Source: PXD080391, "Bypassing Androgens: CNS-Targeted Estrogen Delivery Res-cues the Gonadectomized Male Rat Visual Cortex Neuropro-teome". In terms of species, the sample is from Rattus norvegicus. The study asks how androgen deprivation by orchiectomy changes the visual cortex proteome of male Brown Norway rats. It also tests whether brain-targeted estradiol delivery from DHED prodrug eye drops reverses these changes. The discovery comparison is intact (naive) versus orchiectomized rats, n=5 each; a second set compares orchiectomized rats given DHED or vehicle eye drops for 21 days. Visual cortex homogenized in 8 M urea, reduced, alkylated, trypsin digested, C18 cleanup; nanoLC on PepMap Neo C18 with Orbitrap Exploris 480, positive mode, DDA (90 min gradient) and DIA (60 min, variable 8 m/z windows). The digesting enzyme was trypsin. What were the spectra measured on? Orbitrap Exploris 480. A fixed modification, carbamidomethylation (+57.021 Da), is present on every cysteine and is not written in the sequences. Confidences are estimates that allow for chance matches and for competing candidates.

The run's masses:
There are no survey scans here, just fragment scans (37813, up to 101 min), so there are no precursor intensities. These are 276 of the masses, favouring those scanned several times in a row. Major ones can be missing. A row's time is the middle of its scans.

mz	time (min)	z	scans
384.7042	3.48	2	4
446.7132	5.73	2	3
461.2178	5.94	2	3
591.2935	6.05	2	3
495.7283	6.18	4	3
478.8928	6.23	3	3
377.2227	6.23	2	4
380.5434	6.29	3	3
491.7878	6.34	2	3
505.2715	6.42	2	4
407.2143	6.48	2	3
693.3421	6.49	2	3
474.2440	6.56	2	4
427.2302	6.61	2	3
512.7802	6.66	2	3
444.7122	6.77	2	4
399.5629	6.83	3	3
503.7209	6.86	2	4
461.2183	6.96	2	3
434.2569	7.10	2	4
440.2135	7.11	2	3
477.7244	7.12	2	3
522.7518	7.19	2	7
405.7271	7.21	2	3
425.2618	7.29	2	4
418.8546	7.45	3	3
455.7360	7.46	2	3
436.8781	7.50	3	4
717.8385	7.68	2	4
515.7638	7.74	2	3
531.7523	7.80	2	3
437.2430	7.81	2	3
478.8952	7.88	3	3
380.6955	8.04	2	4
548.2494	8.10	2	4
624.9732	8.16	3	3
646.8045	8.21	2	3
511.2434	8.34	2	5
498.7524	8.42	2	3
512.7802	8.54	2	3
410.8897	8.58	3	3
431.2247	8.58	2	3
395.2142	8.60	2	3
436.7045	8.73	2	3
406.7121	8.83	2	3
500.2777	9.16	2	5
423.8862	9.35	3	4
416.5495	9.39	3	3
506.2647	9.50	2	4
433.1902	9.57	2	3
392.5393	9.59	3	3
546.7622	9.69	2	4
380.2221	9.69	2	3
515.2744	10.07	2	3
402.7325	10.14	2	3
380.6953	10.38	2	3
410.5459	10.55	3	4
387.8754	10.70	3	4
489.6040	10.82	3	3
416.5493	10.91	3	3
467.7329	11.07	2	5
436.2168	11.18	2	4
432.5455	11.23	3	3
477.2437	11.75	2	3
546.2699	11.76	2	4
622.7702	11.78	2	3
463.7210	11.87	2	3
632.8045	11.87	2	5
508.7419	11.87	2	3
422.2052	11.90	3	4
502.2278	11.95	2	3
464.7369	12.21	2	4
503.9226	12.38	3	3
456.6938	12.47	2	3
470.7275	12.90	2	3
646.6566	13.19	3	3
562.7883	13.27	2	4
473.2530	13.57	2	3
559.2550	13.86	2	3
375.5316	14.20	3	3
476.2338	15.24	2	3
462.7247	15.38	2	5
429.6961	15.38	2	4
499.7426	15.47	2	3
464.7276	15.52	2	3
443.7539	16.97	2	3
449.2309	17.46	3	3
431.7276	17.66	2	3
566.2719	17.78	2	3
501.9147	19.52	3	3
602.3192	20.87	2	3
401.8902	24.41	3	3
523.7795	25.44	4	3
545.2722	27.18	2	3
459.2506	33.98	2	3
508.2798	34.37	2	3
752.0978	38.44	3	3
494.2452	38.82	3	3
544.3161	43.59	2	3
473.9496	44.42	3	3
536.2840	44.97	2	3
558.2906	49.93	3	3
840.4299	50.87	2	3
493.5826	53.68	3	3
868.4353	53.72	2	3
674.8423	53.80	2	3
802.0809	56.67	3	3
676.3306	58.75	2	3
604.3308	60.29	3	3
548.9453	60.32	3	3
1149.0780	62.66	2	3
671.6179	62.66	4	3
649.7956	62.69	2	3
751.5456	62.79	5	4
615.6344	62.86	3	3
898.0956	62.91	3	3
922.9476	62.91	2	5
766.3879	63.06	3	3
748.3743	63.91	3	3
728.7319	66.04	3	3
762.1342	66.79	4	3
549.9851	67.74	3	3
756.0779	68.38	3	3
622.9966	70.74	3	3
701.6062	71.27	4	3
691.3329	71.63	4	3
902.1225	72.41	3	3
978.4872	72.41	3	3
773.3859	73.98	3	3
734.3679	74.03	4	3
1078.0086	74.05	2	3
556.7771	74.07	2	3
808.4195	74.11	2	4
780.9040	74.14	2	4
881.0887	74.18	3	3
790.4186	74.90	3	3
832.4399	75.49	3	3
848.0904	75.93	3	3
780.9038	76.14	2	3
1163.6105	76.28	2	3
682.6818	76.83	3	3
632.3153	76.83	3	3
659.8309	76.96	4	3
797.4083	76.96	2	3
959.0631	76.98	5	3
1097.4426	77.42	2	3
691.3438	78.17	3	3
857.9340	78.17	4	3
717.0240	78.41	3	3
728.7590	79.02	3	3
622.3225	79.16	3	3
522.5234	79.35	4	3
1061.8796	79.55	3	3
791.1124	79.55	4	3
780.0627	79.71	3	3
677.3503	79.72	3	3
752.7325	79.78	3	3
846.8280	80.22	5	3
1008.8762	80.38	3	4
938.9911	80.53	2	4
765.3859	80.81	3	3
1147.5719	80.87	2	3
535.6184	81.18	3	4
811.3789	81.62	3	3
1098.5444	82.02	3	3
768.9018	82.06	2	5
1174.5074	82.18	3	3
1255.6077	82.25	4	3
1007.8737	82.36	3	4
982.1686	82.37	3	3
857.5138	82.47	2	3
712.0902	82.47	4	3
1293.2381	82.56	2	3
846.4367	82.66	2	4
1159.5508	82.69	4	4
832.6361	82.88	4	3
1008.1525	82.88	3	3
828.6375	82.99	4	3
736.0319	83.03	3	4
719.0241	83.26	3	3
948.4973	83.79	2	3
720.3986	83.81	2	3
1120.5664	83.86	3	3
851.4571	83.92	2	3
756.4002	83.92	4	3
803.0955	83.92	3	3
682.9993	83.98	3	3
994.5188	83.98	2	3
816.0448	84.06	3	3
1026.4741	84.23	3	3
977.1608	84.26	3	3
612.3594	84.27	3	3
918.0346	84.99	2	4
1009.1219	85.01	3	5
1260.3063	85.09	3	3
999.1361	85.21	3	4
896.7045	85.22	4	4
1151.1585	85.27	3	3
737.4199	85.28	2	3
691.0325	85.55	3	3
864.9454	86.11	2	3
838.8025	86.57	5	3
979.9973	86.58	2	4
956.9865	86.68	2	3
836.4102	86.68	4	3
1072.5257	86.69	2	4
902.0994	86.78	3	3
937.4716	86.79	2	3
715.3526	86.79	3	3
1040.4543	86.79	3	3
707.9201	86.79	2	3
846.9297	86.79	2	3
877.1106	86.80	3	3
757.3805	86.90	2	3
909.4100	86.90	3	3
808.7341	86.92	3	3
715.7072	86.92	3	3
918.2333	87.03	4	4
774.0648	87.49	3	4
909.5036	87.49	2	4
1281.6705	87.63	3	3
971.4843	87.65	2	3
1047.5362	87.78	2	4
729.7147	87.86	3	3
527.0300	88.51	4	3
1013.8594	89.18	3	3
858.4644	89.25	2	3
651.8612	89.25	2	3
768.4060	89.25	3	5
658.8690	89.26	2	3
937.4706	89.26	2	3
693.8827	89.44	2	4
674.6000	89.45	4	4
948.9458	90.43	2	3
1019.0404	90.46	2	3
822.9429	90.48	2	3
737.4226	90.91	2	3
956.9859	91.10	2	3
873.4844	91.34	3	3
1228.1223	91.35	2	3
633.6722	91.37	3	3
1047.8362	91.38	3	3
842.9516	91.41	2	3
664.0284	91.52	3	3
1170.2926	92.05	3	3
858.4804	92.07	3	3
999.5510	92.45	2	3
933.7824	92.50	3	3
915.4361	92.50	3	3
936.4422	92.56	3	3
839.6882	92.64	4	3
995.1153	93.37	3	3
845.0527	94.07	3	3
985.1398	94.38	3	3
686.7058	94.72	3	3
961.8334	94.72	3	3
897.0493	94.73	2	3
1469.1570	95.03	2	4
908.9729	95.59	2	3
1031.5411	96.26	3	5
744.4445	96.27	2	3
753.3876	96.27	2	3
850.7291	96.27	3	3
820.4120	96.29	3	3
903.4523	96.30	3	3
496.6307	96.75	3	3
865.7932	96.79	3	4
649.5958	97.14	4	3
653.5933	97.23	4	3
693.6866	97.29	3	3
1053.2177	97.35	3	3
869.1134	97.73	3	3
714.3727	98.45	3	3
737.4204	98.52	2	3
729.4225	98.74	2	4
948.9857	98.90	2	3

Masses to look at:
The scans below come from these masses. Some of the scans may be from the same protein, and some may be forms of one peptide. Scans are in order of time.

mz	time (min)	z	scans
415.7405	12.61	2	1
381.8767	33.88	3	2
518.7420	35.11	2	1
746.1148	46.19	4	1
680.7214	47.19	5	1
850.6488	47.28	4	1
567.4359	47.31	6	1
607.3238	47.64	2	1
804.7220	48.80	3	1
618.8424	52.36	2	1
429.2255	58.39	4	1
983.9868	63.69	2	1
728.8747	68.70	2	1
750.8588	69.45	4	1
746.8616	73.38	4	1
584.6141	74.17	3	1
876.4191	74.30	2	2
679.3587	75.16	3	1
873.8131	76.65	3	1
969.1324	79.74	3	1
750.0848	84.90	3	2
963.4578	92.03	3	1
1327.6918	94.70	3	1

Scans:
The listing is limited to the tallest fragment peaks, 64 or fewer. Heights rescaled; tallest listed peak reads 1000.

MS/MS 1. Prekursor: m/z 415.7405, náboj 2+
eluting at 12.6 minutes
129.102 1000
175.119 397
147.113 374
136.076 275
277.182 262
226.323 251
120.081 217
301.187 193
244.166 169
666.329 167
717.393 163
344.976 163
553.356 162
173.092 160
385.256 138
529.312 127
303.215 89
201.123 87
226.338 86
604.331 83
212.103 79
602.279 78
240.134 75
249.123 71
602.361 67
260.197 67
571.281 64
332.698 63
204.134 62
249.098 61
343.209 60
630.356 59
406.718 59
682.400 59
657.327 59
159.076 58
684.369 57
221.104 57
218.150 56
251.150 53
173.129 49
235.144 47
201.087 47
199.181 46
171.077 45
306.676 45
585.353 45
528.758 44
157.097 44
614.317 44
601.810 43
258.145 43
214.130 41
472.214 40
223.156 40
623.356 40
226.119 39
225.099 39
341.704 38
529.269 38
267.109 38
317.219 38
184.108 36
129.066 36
Sequence: ISTPERK
Assignment confidence: 0.98
From: a variant or close relative of Microtubule-associated protein 2 (Map2, P15146)
Interpreted peaks:
129.102 y1-H2O
147.113 y1
173.129 a2
201.123 b2
303.215 y2
306.676 y5-H2O++
529.312 y4
630.356 y5
684.369 b6
717.393 y6

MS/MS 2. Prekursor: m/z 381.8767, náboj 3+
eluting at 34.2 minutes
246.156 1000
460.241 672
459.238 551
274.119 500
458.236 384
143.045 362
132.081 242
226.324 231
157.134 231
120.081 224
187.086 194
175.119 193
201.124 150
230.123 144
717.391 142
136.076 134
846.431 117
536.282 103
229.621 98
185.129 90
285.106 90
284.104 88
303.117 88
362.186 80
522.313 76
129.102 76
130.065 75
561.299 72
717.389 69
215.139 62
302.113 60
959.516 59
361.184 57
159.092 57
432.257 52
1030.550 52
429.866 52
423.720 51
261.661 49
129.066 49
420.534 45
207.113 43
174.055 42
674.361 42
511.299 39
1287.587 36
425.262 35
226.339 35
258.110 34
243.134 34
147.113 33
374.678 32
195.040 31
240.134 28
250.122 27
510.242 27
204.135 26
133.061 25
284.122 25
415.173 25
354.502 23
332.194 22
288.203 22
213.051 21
Sequence: TVPREEVSAR
Assignment confidence: 0.98
From: a variant or close relative of Microtubule-associated protein 2 (Map2, P15146)
Interpreted peaks:
175.119 y1
201.124 b2
246.156 y2
432.257 y4
561.299 y5
Probable co-eluting peptide: SRHEEHERPEFVAYPHLR (6+, m/z 382.36): y2 288.203, y3 425.262, b4 510.242, y4 522.313, b10 1287.587

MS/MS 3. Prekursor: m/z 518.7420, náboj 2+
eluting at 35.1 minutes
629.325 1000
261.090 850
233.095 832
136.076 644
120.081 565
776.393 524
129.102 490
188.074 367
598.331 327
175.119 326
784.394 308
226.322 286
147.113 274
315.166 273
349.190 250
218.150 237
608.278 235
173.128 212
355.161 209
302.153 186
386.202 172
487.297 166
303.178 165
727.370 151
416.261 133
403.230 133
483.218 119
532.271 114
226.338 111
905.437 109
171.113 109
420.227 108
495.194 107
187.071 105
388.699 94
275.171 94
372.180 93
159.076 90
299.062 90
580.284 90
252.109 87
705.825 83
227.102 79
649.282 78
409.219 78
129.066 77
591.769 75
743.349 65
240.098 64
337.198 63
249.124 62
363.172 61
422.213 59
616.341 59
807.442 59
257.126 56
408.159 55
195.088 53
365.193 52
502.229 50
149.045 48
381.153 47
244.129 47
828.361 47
Sequence: MEFPEQQK
Assignment confidence: 0.99
From: Microtubule-associated protein 2 (Map2, P15146)
Interpreted peaks:
120.081 immonium F
129.102 y1-H2O
147.113 y1
227.102 int PE
233.095 a2
257.126 int QQ
261.090 b2
275.171 y2
315.166 y5++
355.161 int PEQ
386.202 y3-NH3
388.699 y6++
403.230 y3
408.159 b3
483.218 int PEQQ
502.229 int FPEQ
532.271 y4
629.325 y5
776.393 y6
905.437 y7

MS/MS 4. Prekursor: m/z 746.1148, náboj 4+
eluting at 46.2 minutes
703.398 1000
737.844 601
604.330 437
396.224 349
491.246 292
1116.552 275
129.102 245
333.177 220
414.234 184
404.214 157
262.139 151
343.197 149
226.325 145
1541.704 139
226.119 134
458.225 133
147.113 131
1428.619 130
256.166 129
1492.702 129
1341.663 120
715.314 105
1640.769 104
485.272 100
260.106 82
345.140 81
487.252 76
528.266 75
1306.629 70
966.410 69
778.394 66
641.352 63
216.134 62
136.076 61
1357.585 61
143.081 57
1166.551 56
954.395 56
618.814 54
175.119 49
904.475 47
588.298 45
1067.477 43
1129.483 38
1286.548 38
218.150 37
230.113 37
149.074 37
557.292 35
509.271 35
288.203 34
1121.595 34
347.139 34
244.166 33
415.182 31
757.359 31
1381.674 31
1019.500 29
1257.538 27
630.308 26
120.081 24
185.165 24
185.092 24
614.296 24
Sequence: MQSKPGEDFEHAALVPQPDTSKTPQDK
Assignment confidence: 0.99
From: Microtubule-associated protein 2 (Map2, P15146)
Interpreted peaks:
120.081 immonium F
129.102 y1-H2O
147.113 y1
256.166 int AAL
260.106 b2
262.139 y2
347.139 b3
414.234 int SKTP
487.252 y4
588.298 y5
614.296 y11-NH3++
630.308 int PDTSKT
904.475 y8
1019.500 y9
1116.552 y10
1286.548 b11
1341.663 y12
1357.585 b12
1428.619 b13
1541.704 b14
1640.769 b15

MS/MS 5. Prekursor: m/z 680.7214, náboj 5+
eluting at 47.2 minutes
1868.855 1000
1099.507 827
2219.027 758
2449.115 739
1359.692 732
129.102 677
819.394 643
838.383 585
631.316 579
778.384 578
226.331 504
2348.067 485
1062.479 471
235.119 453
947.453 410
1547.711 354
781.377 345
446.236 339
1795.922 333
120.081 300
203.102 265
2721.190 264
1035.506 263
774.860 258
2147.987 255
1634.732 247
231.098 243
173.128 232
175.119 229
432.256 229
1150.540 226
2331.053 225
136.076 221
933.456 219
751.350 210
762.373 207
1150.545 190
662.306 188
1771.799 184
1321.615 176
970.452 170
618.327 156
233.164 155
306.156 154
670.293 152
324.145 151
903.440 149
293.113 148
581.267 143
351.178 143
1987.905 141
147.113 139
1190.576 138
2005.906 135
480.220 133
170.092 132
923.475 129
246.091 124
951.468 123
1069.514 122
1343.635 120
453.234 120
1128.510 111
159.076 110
Sequence: APHWTSASLTEAAAHPHSPEMKDQGGSGEGLSR
Assignment confidence: 0.99
From: Microtubule-associated protein 2 (Map2, P15146)
Interpreted peaks:
159.076 int SA
175.119 y1
203.102 int TE-CO
231.098 int TE
235.119 int PH
306.156 b3
324.145 int HW
351.178 int AAAH
432.256 y4
662.306 b6-H2O
751.350 b7
762.373 y8
819.394 y9
838.383 b8
923.475 a9
933.456 b9-H2O
947.453 y10
951.468 b9
1062.479 y11
1190.576 y12
1321.615 y13
1547.711 y15
1634.732 y16
1771.799 y17
1868.855 y18
1987.905 y19-H2O
2005.906 y19
2147.987 y21
2219.027 y22
2331.053 y23-NH3
2348.067 y23
2449.115 y24

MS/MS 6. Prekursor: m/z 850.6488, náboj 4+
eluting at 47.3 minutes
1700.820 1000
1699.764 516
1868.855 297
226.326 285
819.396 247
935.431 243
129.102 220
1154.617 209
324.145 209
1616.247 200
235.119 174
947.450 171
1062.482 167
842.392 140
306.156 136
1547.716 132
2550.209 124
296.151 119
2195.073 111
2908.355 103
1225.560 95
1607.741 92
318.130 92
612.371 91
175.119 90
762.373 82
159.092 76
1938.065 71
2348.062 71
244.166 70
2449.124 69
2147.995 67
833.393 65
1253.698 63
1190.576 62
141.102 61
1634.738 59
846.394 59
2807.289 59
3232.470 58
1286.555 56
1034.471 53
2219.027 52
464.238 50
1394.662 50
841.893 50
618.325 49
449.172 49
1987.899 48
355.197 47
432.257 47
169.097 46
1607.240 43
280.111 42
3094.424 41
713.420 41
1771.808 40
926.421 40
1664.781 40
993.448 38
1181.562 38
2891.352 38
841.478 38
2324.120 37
Same neutral mass as scan 5, in a different charge state and at about the same time. Shared peaks include that scan's y15, y16, y17, y18, y21, y22, y23 and y24.
Sequence: APHWTSASLTEAAAHPHSPEMKDQGGSGEGLSR
Assignment confidence: 0.99
From: Microtubule-associated protein 2 (Map2, P15146)
Interpreted peaks:
141.102 a2
159.092 immonium W
169.097 b2
175.119 y1
306.156 b3
432.257 y4
618.325 y6
762.373 y8
819.396 y9
846.394 precursor-NH3++++
926.421 y18-NH3++
947.450 y10
1062.482 y11
1181.562 b11
1190.576 y12
1394.662 b14
1547.716 y15
1607.240 y31-H2O++
1607.741 y31-NH3++
1616.247 y31++
1634.738 y16
1664.781 y32++
1771.808 y17
1868.855 y18
1987.899 y19-H2O
2147.995 y21
2219.027 y22
2348.062 y23
2449.124 y24
2807.289 y28
2891.352 y29-NH3
2908.355 y29
3094.424 y30

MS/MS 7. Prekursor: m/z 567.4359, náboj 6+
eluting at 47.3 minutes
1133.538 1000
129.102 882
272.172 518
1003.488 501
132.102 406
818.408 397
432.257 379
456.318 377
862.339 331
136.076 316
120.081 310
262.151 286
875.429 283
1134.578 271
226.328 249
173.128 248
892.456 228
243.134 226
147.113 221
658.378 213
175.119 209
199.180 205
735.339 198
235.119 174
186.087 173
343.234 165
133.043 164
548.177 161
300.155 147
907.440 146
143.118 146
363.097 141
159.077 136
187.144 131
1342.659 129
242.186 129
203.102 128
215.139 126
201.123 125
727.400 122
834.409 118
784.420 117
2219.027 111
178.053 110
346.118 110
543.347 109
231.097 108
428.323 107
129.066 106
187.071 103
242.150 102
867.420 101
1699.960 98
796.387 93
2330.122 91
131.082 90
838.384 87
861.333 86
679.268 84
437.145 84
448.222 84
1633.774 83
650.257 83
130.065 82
Same neutral mass as scan 5, in a different charge state and at about the same time. The peaks in common include that scan's b8, y1, y4 and y22.
Sequence: APHWTSASLTEAAAHPHSPEMKDQGGSGEGLSR
Assignment confidence: 0.60
From: Microtubule-associated protein 2 (Map2, P15146), if the peptide is right
Interpreted peaks:
175.119 y1
262.151 y2
432.257 y4
838.384 b8
2219.027 y22
Probable co-eluting peptide: KITISDCGQL (2+, m/z 567.79): y1 132.102, b2 242.186, b3 343.234, b4 456.318, b5 543.347, b6 658.378, y6 679.268, b7 818.408, b8 875.429, b9 1003.488

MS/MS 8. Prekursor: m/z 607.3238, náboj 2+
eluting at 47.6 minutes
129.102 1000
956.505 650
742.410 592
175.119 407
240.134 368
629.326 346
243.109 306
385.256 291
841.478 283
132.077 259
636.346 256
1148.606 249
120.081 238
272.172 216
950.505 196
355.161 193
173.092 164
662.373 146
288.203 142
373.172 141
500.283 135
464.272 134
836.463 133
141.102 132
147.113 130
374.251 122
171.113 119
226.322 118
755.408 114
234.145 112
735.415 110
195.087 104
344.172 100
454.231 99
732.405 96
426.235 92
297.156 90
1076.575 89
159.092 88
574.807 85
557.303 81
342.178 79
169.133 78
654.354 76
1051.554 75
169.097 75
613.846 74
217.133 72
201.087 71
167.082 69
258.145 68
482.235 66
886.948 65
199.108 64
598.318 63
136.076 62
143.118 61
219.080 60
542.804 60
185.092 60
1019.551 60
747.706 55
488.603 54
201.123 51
Sequence: EKDVLEDIPR
Assignment confidence: 0.99
From: Microtubule-associated protein 2 (Map2, P15146)
Interpreted peaks:
175.119 y1
240.134 b2-H2O
258.145 b2
272.172 y2
355.161 b3-H2O
373.172 b3
385.256 y3
454.231 b4-H2O
500.283 y4
542.804 y9++
598.318 precursor-H2O++
629.326 y5
742.410 y6
841.478 y7
956.505 y8
Probable co-eluting peptide: NQVAM[+15.9949]NPTNTVFDAKR (3+, m/z 607.97): b2 243.109, b3 342.178, y3 374.251, y5 636.346, y6 735.415, y7 836.463, y8 950.505, y9 1051.554, y10 1148.606

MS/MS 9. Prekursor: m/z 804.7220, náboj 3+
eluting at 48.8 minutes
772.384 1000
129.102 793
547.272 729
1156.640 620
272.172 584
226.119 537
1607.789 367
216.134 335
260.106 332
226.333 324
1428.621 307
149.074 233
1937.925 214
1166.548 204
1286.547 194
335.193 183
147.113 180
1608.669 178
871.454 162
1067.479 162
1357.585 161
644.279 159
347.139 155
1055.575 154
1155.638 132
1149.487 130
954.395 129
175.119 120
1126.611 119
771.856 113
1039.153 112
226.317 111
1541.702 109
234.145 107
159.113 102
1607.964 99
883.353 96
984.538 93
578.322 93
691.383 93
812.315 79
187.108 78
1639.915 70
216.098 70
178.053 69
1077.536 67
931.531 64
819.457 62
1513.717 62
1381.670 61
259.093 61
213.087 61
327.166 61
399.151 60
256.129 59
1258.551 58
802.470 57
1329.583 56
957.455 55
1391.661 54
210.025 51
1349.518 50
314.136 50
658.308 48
Compared with scan 4, the neutral mass is about 569.29 Da lighter. Recurring here: that scan's b2, b3, b11, b12, b13, b14 and y1. Moved by the same mass: scan 4's y8 to 335.193 (y3 here), y10 to 547.272 (y5 here), y12 to 772.384 (y7 here).
Sequence: MQSKPGEDFEHAALVPQPDTSK
Assignment confidence: 0.99
From: Microtubule-associated protein 2 (Map2, P15146)
Interpreted peaks:
129.102 y1-H2O
147.113 y1
213.087 int PD
216.098 int QS
216.134 y2-H2O
226.119 int PQ
234.145 y2
260.106 b2
314.136 int PDT
335.193 y3
347.139 b3
399.151 int PGED
547.272 y5
658.308 y6-NH3
772.384 y7
871.454 y8
984.538 y9
1055.575 y10
1126.611 y11
1149.487 b10
1258.551 a11
1286.547 b11
1329.583 a12
1357.585 b12
1428.621 b13
1513.717 a14
1541.702 b14
1937.925 y18

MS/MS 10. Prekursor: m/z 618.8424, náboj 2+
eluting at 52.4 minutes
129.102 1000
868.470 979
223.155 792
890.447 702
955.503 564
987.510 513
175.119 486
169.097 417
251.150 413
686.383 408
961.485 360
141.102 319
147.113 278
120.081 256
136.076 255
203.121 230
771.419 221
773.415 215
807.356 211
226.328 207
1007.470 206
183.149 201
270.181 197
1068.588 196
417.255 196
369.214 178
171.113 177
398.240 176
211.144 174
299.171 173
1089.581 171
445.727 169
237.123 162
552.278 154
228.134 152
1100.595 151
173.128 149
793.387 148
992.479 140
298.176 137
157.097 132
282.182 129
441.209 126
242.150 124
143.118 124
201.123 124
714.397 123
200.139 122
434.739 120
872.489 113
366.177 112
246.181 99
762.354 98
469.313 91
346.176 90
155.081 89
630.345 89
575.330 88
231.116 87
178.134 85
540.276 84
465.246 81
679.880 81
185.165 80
Sequence: APISPGPLTPMR
Assignment confidence: 0.99
From: Microtubule-associated protein 2 (Map2, P15146)
Interpreted peaks:
141.102 a2
169.097 b2
175.119 y1
282.182 b3
298.176 int PIS
369.214 b4
434.739 y8++
714.397 y6
771.419 y7
868.470 y8
955.503 y9
1068.588 y10

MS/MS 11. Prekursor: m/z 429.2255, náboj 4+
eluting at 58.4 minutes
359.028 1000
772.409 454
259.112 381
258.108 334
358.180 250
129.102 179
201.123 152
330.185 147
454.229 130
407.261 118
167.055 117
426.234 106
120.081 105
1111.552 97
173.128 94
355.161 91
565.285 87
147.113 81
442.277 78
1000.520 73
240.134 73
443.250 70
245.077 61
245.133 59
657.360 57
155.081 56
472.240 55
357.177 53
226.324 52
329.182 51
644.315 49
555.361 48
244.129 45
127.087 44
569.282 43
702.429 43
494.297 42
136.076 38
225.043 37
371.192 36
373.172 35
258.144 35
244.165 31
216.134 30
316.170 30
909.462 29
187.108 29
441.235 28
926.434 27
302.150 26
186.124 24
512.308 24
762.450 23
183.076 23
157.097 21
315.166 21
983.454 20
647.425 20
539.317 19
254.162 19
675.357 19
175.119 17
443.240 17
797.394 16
Relative to scan 8, the neutral mass is about 500.24 Da heavier. Recurring here: that scan's b2 and b3. Shifted by that mass: scan 8's y1 to 675.357 (y5 here), y2 to 772.409 (y6 here), y4 to 1000.520 (y8 here).
Sequence: EKDVLEDIPRWEGK
Assignment confidence: 0.99
From: Microtubule-associated protein 2 (Map2, P15146)
Interpreted peaks:
129.102 y1-H2O
147.113 y1
186.124 y2-H2O
187.108 y2-NH3
240.134 b2-H2O
258.144 b2
315.166 y3-H2O
355.161 b3-H2O
373.172 b3
443.250 y7++
454.229 b4-H2O
472.240 b4
565.285 y9++
569.282 int PRWE
675.357 y5
772.409 y6
1000.520 y8
1111.552 y9-H2O

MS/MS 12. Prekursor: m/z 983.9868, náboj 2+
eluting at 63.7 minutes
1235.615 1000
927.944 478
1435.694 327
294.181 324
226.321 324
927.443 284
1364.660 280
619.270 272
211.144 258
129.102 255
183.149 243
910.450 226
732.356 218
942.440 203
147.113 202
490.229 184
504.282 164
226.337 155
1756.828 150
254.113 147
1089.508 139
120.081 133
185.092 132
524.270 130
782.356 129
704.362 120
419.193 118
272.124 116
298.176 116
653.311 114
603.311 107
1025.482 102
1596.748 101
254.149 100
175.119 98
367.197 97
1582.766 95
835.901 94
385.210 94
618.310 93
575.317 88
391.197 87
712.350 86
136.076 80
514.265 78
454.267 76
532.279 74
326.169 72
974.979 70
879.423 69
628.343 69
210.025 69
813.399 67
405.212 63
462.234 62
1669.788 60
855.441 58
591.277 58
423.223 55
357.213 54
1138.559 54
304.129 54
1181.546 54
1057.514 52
Sequence: LPSSFAEPLDKEETEFK
Assignment confidence: 0.99
From: Microtubule-associated protein 2 (Map2, P15146)
Interpreted peaks:
120.081 immonium F
129.102 y1-H2O
147.113 y1
183.149 a2
185.092 int PS
211.144 b2
254.113 int PSS-H2O
272.124 int PSS
294.181 y2
298.176 b3
326.169 int PLD
357.213 a4
367.197 b4-H2O
385.210 b4
405.212 y3-H2O
419.193 int PSSF
423.223 y3
454.267 int PLDK
490.229 int PSSFA
504.282 a5
514.265 b5-H2O
524.270 y4
532.279 b5
575.317 a6
603.311 b6
618.310 y10++
619.270 int PSSFAE
653.311 y5
704.362 a7
712.350 int PLDKEE
732.356 b7
782.356 y6
910.450 y7
927.443 y16++
927.944 y16++ 13C
974.979 precursor-H2O++
1025.482 y8
1057.514 b10
1138.559 y9
1235.615 y10
1364.660 y11
1435.694 y12
1582.766 y13
1669.788 y14
1756.828 y15

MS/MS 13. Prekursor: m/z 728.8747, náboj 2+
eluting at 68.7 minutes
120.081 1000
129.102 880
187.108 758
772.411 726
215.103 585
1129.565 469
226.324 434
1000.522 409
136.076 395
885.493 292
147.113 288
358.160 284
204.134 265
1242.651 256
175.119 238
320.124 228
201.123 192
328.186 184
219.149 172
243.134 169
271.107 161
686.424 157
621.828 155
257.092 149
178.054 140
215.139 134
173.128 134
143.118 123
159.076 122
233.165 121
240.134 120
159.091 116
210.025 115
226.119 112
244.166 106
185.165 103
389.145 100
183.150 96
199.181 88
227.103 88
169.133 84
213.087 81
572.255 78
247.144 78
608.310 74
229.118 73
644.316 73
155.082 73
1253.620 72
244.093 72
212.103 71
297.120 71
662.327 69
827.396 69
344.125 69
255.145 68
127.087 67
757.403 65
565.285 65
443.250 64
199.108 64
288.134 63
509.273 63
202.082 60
Against scan 11, the neutral mass is about 257.14 Da lighter. Recurring here: scan 11's y1, y6, y7++, y8 and y9++. Moved by the same mass: that scan's b4 to 215.103 (b2 here).
Sequence: DVLEDIPRWEGK
Assignment confidence: 0.99
From: Microtubule-associated protein 2 (Map2, P15146)
Interpreted peaks:
129.102 y1-H2O
147.113 y1
159.091 immonium W
187.108 a2
204.134 y2
215.103 b2
328.186 b3
358.160 int LED
443.250 y7++
565.285 y9++
572.255 b5
621.828 y10++
772.411 y6
885.493 y7
1000.522 y8
1129.565 y9
1242.651 y10
1253.620 b10

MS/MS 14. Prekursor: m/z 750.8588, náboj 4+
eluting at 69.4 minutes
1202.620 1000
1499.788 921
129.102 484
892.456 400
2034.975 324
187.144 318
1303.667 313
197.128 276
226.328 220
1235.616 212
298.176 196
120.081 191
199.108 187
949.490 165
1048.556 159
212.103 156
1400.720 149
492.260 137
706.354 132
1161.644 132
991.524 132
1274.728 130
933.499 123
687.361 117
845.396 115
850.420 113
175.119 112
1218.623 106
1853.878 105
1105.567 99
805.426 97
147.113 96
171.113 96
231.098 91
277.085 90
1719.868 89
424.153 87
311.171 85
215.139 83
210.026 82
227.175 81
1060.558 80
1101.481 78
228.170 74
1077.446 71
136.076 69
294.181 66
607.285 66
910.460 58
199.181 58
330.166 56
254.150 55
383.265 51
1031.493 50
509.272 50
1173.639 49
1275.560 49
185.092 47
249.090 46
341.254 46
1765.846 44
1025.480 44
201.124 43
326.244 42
Compared with scan 12, the neutral mass is about 1033.45 Da heavier. Shared peaks include scan 12's y1, y2, y7, y8 and y10.
Sequence: M[+15.9949]EFPEQQKLPSSFAEPLDKEETEFK
Assignment confidence: 0.90
From: Microtubule-associated protein 2 (Map2, P15146)
Interpreted peaks:
120.081 immonium F
129.102 y1-H2O
147.113 y1
249.090 a2
277.085 b2
294.181 y2
424.153 b3
910.460 y7
1025.480 y8
1235.616 y10
1853.878 y16

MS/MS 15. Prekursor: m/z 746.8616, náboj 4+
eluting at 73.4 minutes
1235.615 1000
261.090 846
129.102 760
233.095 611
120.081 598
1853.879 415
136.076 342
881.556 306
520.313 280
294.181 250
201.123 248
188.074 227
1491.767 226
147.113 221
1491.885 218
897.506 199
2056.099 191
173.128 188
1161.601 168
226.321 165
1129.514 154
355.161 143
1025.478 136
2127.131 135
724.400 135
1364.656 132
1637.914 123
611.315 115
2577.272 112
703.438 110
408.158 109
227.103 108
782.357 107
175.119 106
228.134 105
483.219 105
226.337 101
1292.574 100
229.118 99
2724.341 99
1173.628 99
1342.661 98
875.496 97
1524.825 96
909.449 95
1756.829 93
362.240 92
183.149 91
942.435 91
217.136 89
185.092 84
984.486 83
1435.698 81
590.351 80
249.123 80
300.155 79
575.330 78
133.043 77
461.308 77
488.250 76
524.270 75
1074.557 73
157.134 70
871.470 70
Against scan 14, the neutral mass is about 15.99 Da lighter. Recurring here: that scan's y1, y2, y8, y10 and y16. Shifted by that mass: scan 14's b2 to 261.090, b3 to 408.158.
Sequence: MEFPEQQKLPSSFAEPLDKEETEFK
Assignment confidence: 0.99
From: Microtubule-associated protein 2 (Map2, P15146)
Interpreted peaks:
120.081 immonium F
129.102 y1-H2O
147.113 y1
185.092 int PS
227.103 int PE
233.095 a2
261.090 b2
294.181 y2
355.161 int PEQ
408.158 b3
483.219 int PEQQ
524.270 y4
611.315 int PEQQK
724.400 int PEQQKL
782.357 y6
1025.478 y8
1235.615 y10
1364.656 y11
1435.698 y12
1756.829 y15
1853.879 y16
2577.272 y22
2724.341 y23
Probable co-eluting peptide: EVVKHPSVESVVQCEIDEDVIEVSKK (4+, m/z 746.13): b2 229.118, y3 362.240, y4 461.308, y5 590.351, y6 703.438, y10 1161.601

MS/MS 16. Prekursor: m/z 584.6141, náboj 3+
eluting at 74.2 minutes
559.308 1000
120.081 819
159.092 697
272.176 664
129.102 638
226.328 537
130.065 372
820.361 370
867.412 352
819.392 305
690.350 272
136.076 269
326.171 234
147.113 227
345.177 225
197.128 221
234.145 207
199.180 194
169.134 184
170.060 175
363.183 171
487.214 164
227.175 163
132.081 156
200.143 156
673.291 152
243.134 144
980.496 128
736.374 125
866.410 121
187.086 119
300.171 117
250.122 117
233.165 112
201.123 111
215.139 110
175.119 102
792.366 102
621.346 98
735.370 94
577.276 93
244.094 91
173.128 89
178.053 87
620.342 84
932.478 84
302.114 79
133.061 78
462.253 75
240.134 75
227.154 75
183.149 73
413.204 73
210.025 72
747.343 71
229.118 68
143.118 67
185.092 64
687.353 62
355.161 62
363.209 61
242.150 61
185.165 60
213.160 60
Sequence: DQKDWFIEMPVESK
Assignment confidence: 0.99
From: Microtubule-associated protein 2 (Map2, P15146)
Interpreted peaks:
120.081 immonium F
129.102 y1-H2O
147.113 y1
159.092 immonium W
169.134 int PV-CO
197.128 int PV
201.123 int VE-CO
215.139 int IE-CO
229.118 int VE
234.145 y2
243.134 int IE
244.094 b2
302.114 int DW
326.171 int PVE
345.177 y3-H2O
355.161 b3-NH3
363.183 y3
413.204 int PVES
462.253 y4
487.214 b4
559.308 y5
577.276 int KDWF
673.291 b5
690.350 y6
792.366 a6
819.392 y7
820.361 b6
932.478 y8

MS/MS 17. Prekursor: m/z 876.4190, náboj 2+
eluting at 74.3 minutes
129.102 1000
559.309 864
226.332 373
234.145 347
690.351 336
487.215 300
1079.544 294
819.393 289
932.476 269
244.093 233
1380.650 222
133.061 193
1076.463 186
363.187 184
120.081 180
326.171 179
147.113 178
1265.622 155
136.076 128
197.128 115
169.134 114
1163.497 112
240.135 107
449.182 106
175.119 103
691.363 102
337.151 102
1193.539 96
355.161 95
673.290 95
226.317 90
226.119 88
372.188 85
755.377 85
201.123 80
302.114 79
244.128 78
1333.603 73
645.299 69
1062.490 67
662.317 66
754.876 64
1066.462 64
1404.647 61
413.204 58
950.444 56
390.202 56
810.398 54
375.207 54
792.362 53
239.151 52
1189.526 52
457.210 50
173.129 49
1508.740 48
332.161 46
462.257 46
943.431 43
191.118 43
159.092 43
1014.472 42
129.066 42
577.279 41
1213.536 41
Same neutral mass as scan 16, at another charge and at about the same time. The peaks in common include that scan's y1, y2, y3, y4, y5, y6, y7 and y8.
Sequence: DQKDWFIEMPVESK
Assignment confidence: 0.99
From: Microtubule-associated protein 2 (Map2, P15146)
Interpreted peaks:
120.081 immonium F
129.102 y1-H2O
147.113 y1
159.092 immonium W
169.134 int PV-CO
197.128 int PV
234.145 y2
244.093 b2
244.128 int KD
302.114 int DW
326.171 int PVE
355.161 b3-NH3
363.187 y3
372.188 b3
390.202 int FIE
413.204 int PVES
449.182 int DWF
457.210 int EMPV
462.257 y4
487.215 b4
559.309 y5
577.279 int KDWF
645.299 a5
673.290 b5
690.351 y6
754.876 y12++
755.377 y12++ 13C
810.398 y13-NH3++
819.393 y7
932.476 y8
1062.490 b8
1079.544 y9
1193.539 b9
1265.622 y10
1380.650 y11
1508.740 y12
Probable co-eluting peptide: YSVAGLSPYSDYEFR (2+, m/z 877.40): y1 175.119, y8 1076.463, y9 1163.497, y11 1333.603, y12 1404.647

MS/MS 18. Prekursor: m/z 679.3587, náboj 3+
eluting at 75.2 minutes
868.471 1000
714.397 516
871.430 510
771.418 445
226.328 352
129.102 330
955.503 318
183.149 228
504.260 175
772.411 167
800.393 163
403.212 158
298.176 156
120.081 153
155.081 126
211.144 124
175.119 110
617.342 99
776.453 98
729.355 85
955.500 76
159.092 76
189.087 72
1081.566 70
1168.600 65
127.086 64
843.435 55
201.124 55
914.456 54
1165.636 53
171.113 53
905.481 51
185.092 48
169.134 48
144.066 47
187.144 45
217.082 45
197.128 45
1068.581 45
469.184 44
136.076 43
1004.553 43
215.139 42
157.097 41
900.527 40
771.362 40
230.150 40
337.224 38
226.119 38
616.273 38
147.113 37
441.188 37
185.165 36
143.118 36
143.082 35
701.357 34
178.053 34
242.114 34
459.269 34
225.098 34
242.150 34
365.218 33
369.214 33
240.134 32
Compared with scan 10, the neutral mass is about 799.38 Da heavier. Recurring here: that scan's y1, y6, y7, y8, y9 and y10. Shifted by that mass: scan 10's b3 to 1081.566 (b10 here), b4 to 1168.600 (b11 here).
Sequence: KDEWGLAAPISPGPLTPMR
Assignment confidence: 0.99
From: Microtubule-associated protein 2 (Map2, P15146)
Interpreted peaks:
127.086 int PG-CO
143.082 int AA
143.118 int GL-CO
155.081 int PG
157.097 int SP-CO
159.092 immonium W
171.113 int GL
175.119 y1
183.149 int PI-CO
185.092 int SP
187.144 int LT-CO
197.128 int LT-H2O
201.124 int IS
211.144 int PI
215.139 int LT
226.119 b2-H2O
240.134 int AAP
242.114 int SPG
242.150 int GLA
298.176 int PIS
365.218 int PGPL
369.214 int APIS
403.212 y3
504.260 y4
616.273 b5
617.342 y5
701.357 b14-H2O++
714.397 y6
729.355 b6
771.418 y7
800.393 b7
843.435 a8
868.471 y8
871.430 b8
955.503 y9
1068.581 y10
1081.566 b10
1165.636 y11
1168.600 b11

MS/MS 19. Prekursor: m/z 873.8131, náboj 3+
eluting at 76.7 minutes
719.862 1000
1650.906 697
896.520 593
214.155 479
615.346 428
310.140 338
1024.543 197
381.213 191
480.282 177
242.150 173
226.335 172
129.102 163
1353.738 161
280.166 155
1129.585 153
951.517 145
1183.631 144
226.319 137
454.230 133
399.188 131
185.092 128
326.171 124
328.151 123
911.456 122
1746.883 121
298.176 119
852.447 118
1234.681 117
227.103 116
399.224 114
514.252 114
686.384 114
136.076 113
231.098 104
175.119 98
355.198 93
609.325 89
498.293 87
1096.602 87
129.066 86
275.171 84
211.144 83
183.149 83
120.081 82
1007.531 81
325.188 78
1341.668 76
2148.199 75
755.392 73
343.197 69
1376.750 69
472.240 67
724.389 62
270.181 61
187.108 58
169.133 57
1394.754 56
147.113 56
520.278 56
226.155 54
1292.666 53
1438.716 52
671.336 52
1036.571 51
Sequence: QITEPSITVPSIGLSAEPLAPKDQK
Assignment confidence: 0.99
From: Microtubule-associated protein 2 (Map2, P15146)
Interpreted peaks:
129.102 y1-H2O
147.113 y1
183.149 int PL-CO
185.092 int PS
211.144 int PL
214.155 a2
226.155 int PK
227.103 int EP
231.098 int TE
242.150 b2
275.171 y2
280.166 int PSI-H2O
298.176 int PSI
310.140 int TEP-H2O
325.188 b3-H2O
326.171 b3-NH3
328.151 int TEP
343.197 b3
355.198 int PSIG
399.224 int PSIT
454.230 b4-H2O
472.240 b4
498.293 int PSITV
615.346 y5
686.384 y6
852.447 b8-H2O
896.520 y8
951.517 b9-H2O
1096.602 y10
1183.631 y11
1353.738 y13
1650.906 y16
2148.199 y21

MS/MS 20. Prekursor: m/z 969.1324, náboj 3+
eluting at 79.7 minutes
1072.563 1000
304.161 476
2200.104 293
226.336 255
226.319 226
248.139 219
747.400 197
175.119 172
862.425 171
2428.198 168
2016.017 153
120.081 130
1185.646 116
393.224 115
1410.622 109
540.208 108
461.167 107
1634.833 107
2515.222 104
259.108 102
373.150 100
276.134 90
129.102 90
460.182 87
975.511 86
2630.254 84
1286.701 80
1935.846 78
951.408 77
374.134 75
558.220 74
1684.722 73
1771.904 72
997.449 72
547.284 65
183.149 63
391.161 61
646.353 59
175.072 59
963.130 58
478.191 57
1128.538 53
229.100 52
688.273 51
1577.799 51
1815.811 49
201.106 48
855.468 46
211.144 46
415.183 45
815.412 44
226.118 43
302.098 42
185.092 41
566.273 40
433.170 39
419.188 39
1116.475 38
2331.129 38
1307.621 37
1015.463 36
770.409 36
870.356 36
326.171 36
Sequence: QFDSPMPSPFHGGSFTLPLDTVKDER
Assignment confidence: 0.99
From: Microtubule-associated protein 2 (Map2, P15146)
Interpreted peaks:
120.081 immonium F
175.119 y1
183.149 int LP-CO
185.092 int SP
201.106 int PM-CO
211.144 int LP
229.100 int PM
248.139 a2
259.108 b2-NH3
276.134 b2
304.161 y2
326.171 int PLD
373.150 b3-H2O
374.134 b3-NH3
391.161 b3
419.188 y3
460.182 b4-H2O
461.167 b4-NH3
478.191 b4
547.284 y4
558.220 b5-NH3
566.273 int PSPFH
646.353 y5
688.273 b6-H2O
747.400 y6
862.425 y7
963.130 precursor-H2O+++
975.511 y8
1072.563 y9
1116.475 b10-H2O
1185.646 y10
1286.701 y11
1634.833 y15
1771.904 y16
1815.811 b17-H2O
2016.017 y18
2200.104 y20
2331.129 y21
2428.198 y22
2515.222 y23
2630.254 y24

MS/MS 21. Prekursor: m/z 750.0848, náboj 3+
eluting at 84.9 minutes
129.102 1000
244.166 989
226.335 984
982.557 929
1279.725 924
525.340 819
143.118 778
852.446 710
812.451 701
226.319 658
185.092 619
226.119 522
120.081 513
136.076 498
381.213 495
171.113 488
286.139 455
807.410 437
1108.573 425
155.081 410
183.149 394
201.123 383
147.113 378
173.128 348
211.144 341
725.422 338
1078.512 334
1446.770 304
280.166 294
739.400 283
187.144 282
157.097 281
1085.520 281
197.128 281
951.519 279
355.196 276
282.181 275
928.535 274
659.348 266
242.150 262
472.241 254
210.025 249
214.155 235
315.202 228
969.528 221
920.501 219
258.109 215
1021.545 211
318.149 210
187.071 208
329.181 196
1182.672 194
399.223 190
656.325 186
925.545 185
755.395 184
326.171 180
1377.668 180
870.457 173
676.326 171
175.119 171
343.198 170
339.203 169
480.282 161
Compared with scan 19, this peptide measures about 371.18 Da lighter. The peaks in common include scan 19's b2, b3, b4 and y1. Moved by the same mass: that scan's y5 to 244.166 (y2 here), y6 to 315.202 (y3 here), y8 to 525.340 (y5 here), y10 to 725.422 (y7 here), y11 to 812.451 (y8 here).
Sequence: QITEPSITVPSIGLSAEPLAPK
Assignment confidence: 0.99
From: Microtubule-associated protein 2 (Map2, P15146)
Interpreted peaks:
129.102 y1-H2O
147.113 y1
214.155 a2
242.150 b2
244.166 y2
282.181 int PLA
315.202 y3
326.171 b3-NH3
329.181 int GLSA
343.198 b3
355.196 int PSIG
399.223 int PSIT
472.241 b4
525.340 y5
656.325 b6
725.422 y7
812.451 y8
852.446 b8-H2O
870.457 b8
951.519 b9-H2O
969.528 b9
982.557 y10
1182.672 y12
1279.725 y13

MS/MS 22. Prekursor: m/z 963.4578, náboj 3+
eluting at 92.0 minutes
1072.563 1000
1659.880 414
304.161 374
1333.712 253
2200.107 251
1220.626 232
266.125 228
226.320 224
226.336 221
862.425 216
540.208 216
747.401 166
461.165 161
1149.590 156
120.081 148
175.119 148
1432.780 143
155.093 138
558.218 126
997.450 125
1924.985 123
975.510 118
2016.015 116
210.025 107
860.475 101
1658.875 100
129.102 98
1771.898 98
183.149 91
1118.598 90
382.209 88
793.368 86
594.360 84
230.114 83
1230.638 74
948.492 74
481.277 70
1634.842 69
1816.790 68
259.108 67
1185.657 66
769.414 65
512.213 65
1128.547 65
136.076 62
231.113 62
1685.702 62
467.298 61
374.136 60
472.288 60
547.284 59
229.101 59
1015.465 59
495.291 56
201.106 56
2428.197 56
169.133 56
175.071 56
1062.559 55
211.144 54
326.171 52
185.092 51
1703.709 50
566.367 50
Relative to scan 20, the neutral mass is about 17.02 Da lighter. Recurring here: that scan's y8, y9, y10, y15, y16, y18, y20 and y22. Shifted by that mass: scan 20's b2 to 259.108, b3 to 374.136, b4 to 461.165.
Sequence: [-17.0265]-QFDSPMPSPFHGGSFTLPLDTVKDER
Assignment confidence: 0.99
From: Microtubule-associated protein 2 (Map2, P15146)
Interpreted peaks:
120.081 immonium F
175.119 y1
185.092 int SP
201.106 int PM-CO
229.101 int PM
231.113 a2
259.108 b2
304.161 y2
326.171 int PLD
374.136 b3
461.165 b4
540.208 b5-H2O
547.284 y4
558.218 b5
747.401 y6
862.425 y7
975.510 y8
1072.563 y9
1185.657 y10
1634.842 y15
1685.702 b16-H2O
1703.709 b16
1771.898 y16
1816.790 b17
2016.015 y18
2200.107 y20
2428.197 y22
Probable co-eluting peptide: LPNGLVIASLENYAPLSR (2+, m/z 964.04): b2 211.144, b4 382.209, y4 472.288, b5 495.291, b6 594.360, y9 1062.559, y10 1149.590, y11 1220.626, y12 1333.712, y13 1432.780

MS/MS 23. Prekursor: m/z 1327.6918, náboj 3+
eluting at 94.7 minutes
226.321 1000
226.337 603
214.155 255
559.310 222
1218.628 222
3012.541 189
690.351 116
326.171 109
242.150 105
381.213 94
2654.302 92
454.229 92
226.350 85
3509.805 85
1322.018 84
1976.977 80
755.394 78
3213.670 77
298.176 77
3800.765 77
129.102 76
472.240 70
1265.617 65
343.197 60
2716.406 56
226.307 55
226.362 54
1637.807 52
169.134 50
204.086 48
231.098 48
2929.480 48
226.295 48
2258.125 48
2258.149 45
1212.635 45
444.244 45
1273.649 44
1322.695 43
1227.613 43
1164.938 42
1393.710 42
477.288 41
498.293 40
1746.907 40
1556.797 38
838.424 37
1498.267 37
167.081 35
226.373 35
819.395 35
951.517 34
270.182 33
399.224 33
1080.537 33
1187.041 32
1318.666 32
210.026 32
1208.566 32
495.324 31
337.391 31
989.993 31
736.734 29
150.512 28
Relative to scan 19, the neutral mass is about 1361.64 Da heavier. Recurring here: scan 19's b2, b3 and b4. Moved by the same mass: that scan's y5 to 1976.977 (y16 here), y8 to 2258.149 (y19 here), y16 to 3012.541 (y27 here), y21 to 3509.805 (y32 here).
Sequence: QITEPSITVPSIGLSAEPLAPKDQKDWFIEMPVESK
Assignment confidence: 0.90
From: Microtubule-associated protein 2 (Map2, P15146)
Interpreted peaks:
129.102 y1-H2O
214.155 a2
242.150 b2
298.176 int PSI
326.171 b3-NH3
343.197 b3
399.224 int PSIT
444.244 y4-H2O
454.229 b4-H2O
472.240 b4
498.293 int PSITV
559.310 y5
690.351 y6
819.395 y7
951.517 b9-H2O
1265.617 y10
1322.018 precursor-NH3+++
1498.267 y27-NH3++
1746.907 y32-NH3++
1976.977 y16
2258.149 y19
3012.541 y27
3509.805 y32

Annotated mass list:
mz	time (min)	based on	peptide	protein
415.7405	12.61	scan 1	ISTPERK	a variant or close relative of Map2
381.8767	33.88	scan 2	TVPREEVSAR	a variant or close relative of Map2
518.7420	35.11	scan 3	MEFPEQQK	Map2
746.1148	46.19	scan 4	MQSKPGEDFEHAALVPQPDTSKTPQDK	Map2
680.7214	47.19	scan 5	APHWTSASLTEAAAHPHSPEMKDQGGSGEGLSR	Map2
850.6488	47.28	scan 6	APHWTSASLTEAAAHPHSPEMKDQGGSGEGLSR	Map2
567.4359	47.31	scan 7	APHWTSASLTEAAAHPHSPEMKDQGGSGEGLSR (uncertain)	Map2, if the peptide is right
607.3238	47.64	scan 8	EKDVLEDIPR	Map2
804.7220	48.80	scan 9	MQSKPGEDFEHAALVPQPDTSK	Map2
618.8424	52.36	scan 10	APISPGPLTPMR	Map2
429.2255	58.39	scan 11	EKDVLEDIPRWEGK	Map2
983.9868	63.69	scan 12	LPSSFAEPLDKEETEFK	Map2
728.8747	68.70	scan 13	DVLEDIPRWEGK	Map2
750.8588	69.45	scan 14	M[+15.9949]EFPEQQKLPSSFAEPLDKEETEFK	Map2
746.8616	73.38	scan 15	MEFPEQQKLPSSFAEPLDKEETEFK	Map2
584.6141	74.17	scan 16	DQKDWFIEMPVESK	Map2
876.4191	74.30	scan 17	DQKDWFIEMPVESK	Map2
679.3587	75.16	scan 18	KDEWGLAAPISPGPLTPMR	Map2
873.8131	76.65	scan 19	QITEPSITVPSIGLSAEPLAPKDQK	Map2
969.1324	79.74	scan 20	QFDSPMPSPFHGGSFTLPLDTVKDER	Map2
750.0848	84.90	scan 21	QITEPSITVPSIGLSAEPLAPK	Map2
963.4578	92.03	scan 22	[-17.0265]-QFDSPMPSPFHGGSFTLPLDTVKDER	Map2
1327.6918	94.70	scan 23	QITEPSITVPSIGLSAEPLAPKDQKDWFIEMPVESK	Map2

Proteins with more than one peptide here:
- Scans 1, 2, 3, 4, 5, 6, 8, 9, 10, 11, 12, 13, 14, 15, 16, 17, 18, 19, 20, 21, 22 and 23: 18 peptides of Microtubule-associated protein 2 (Map2, P15146) or of its close relatives. Scan 7 may belong here too.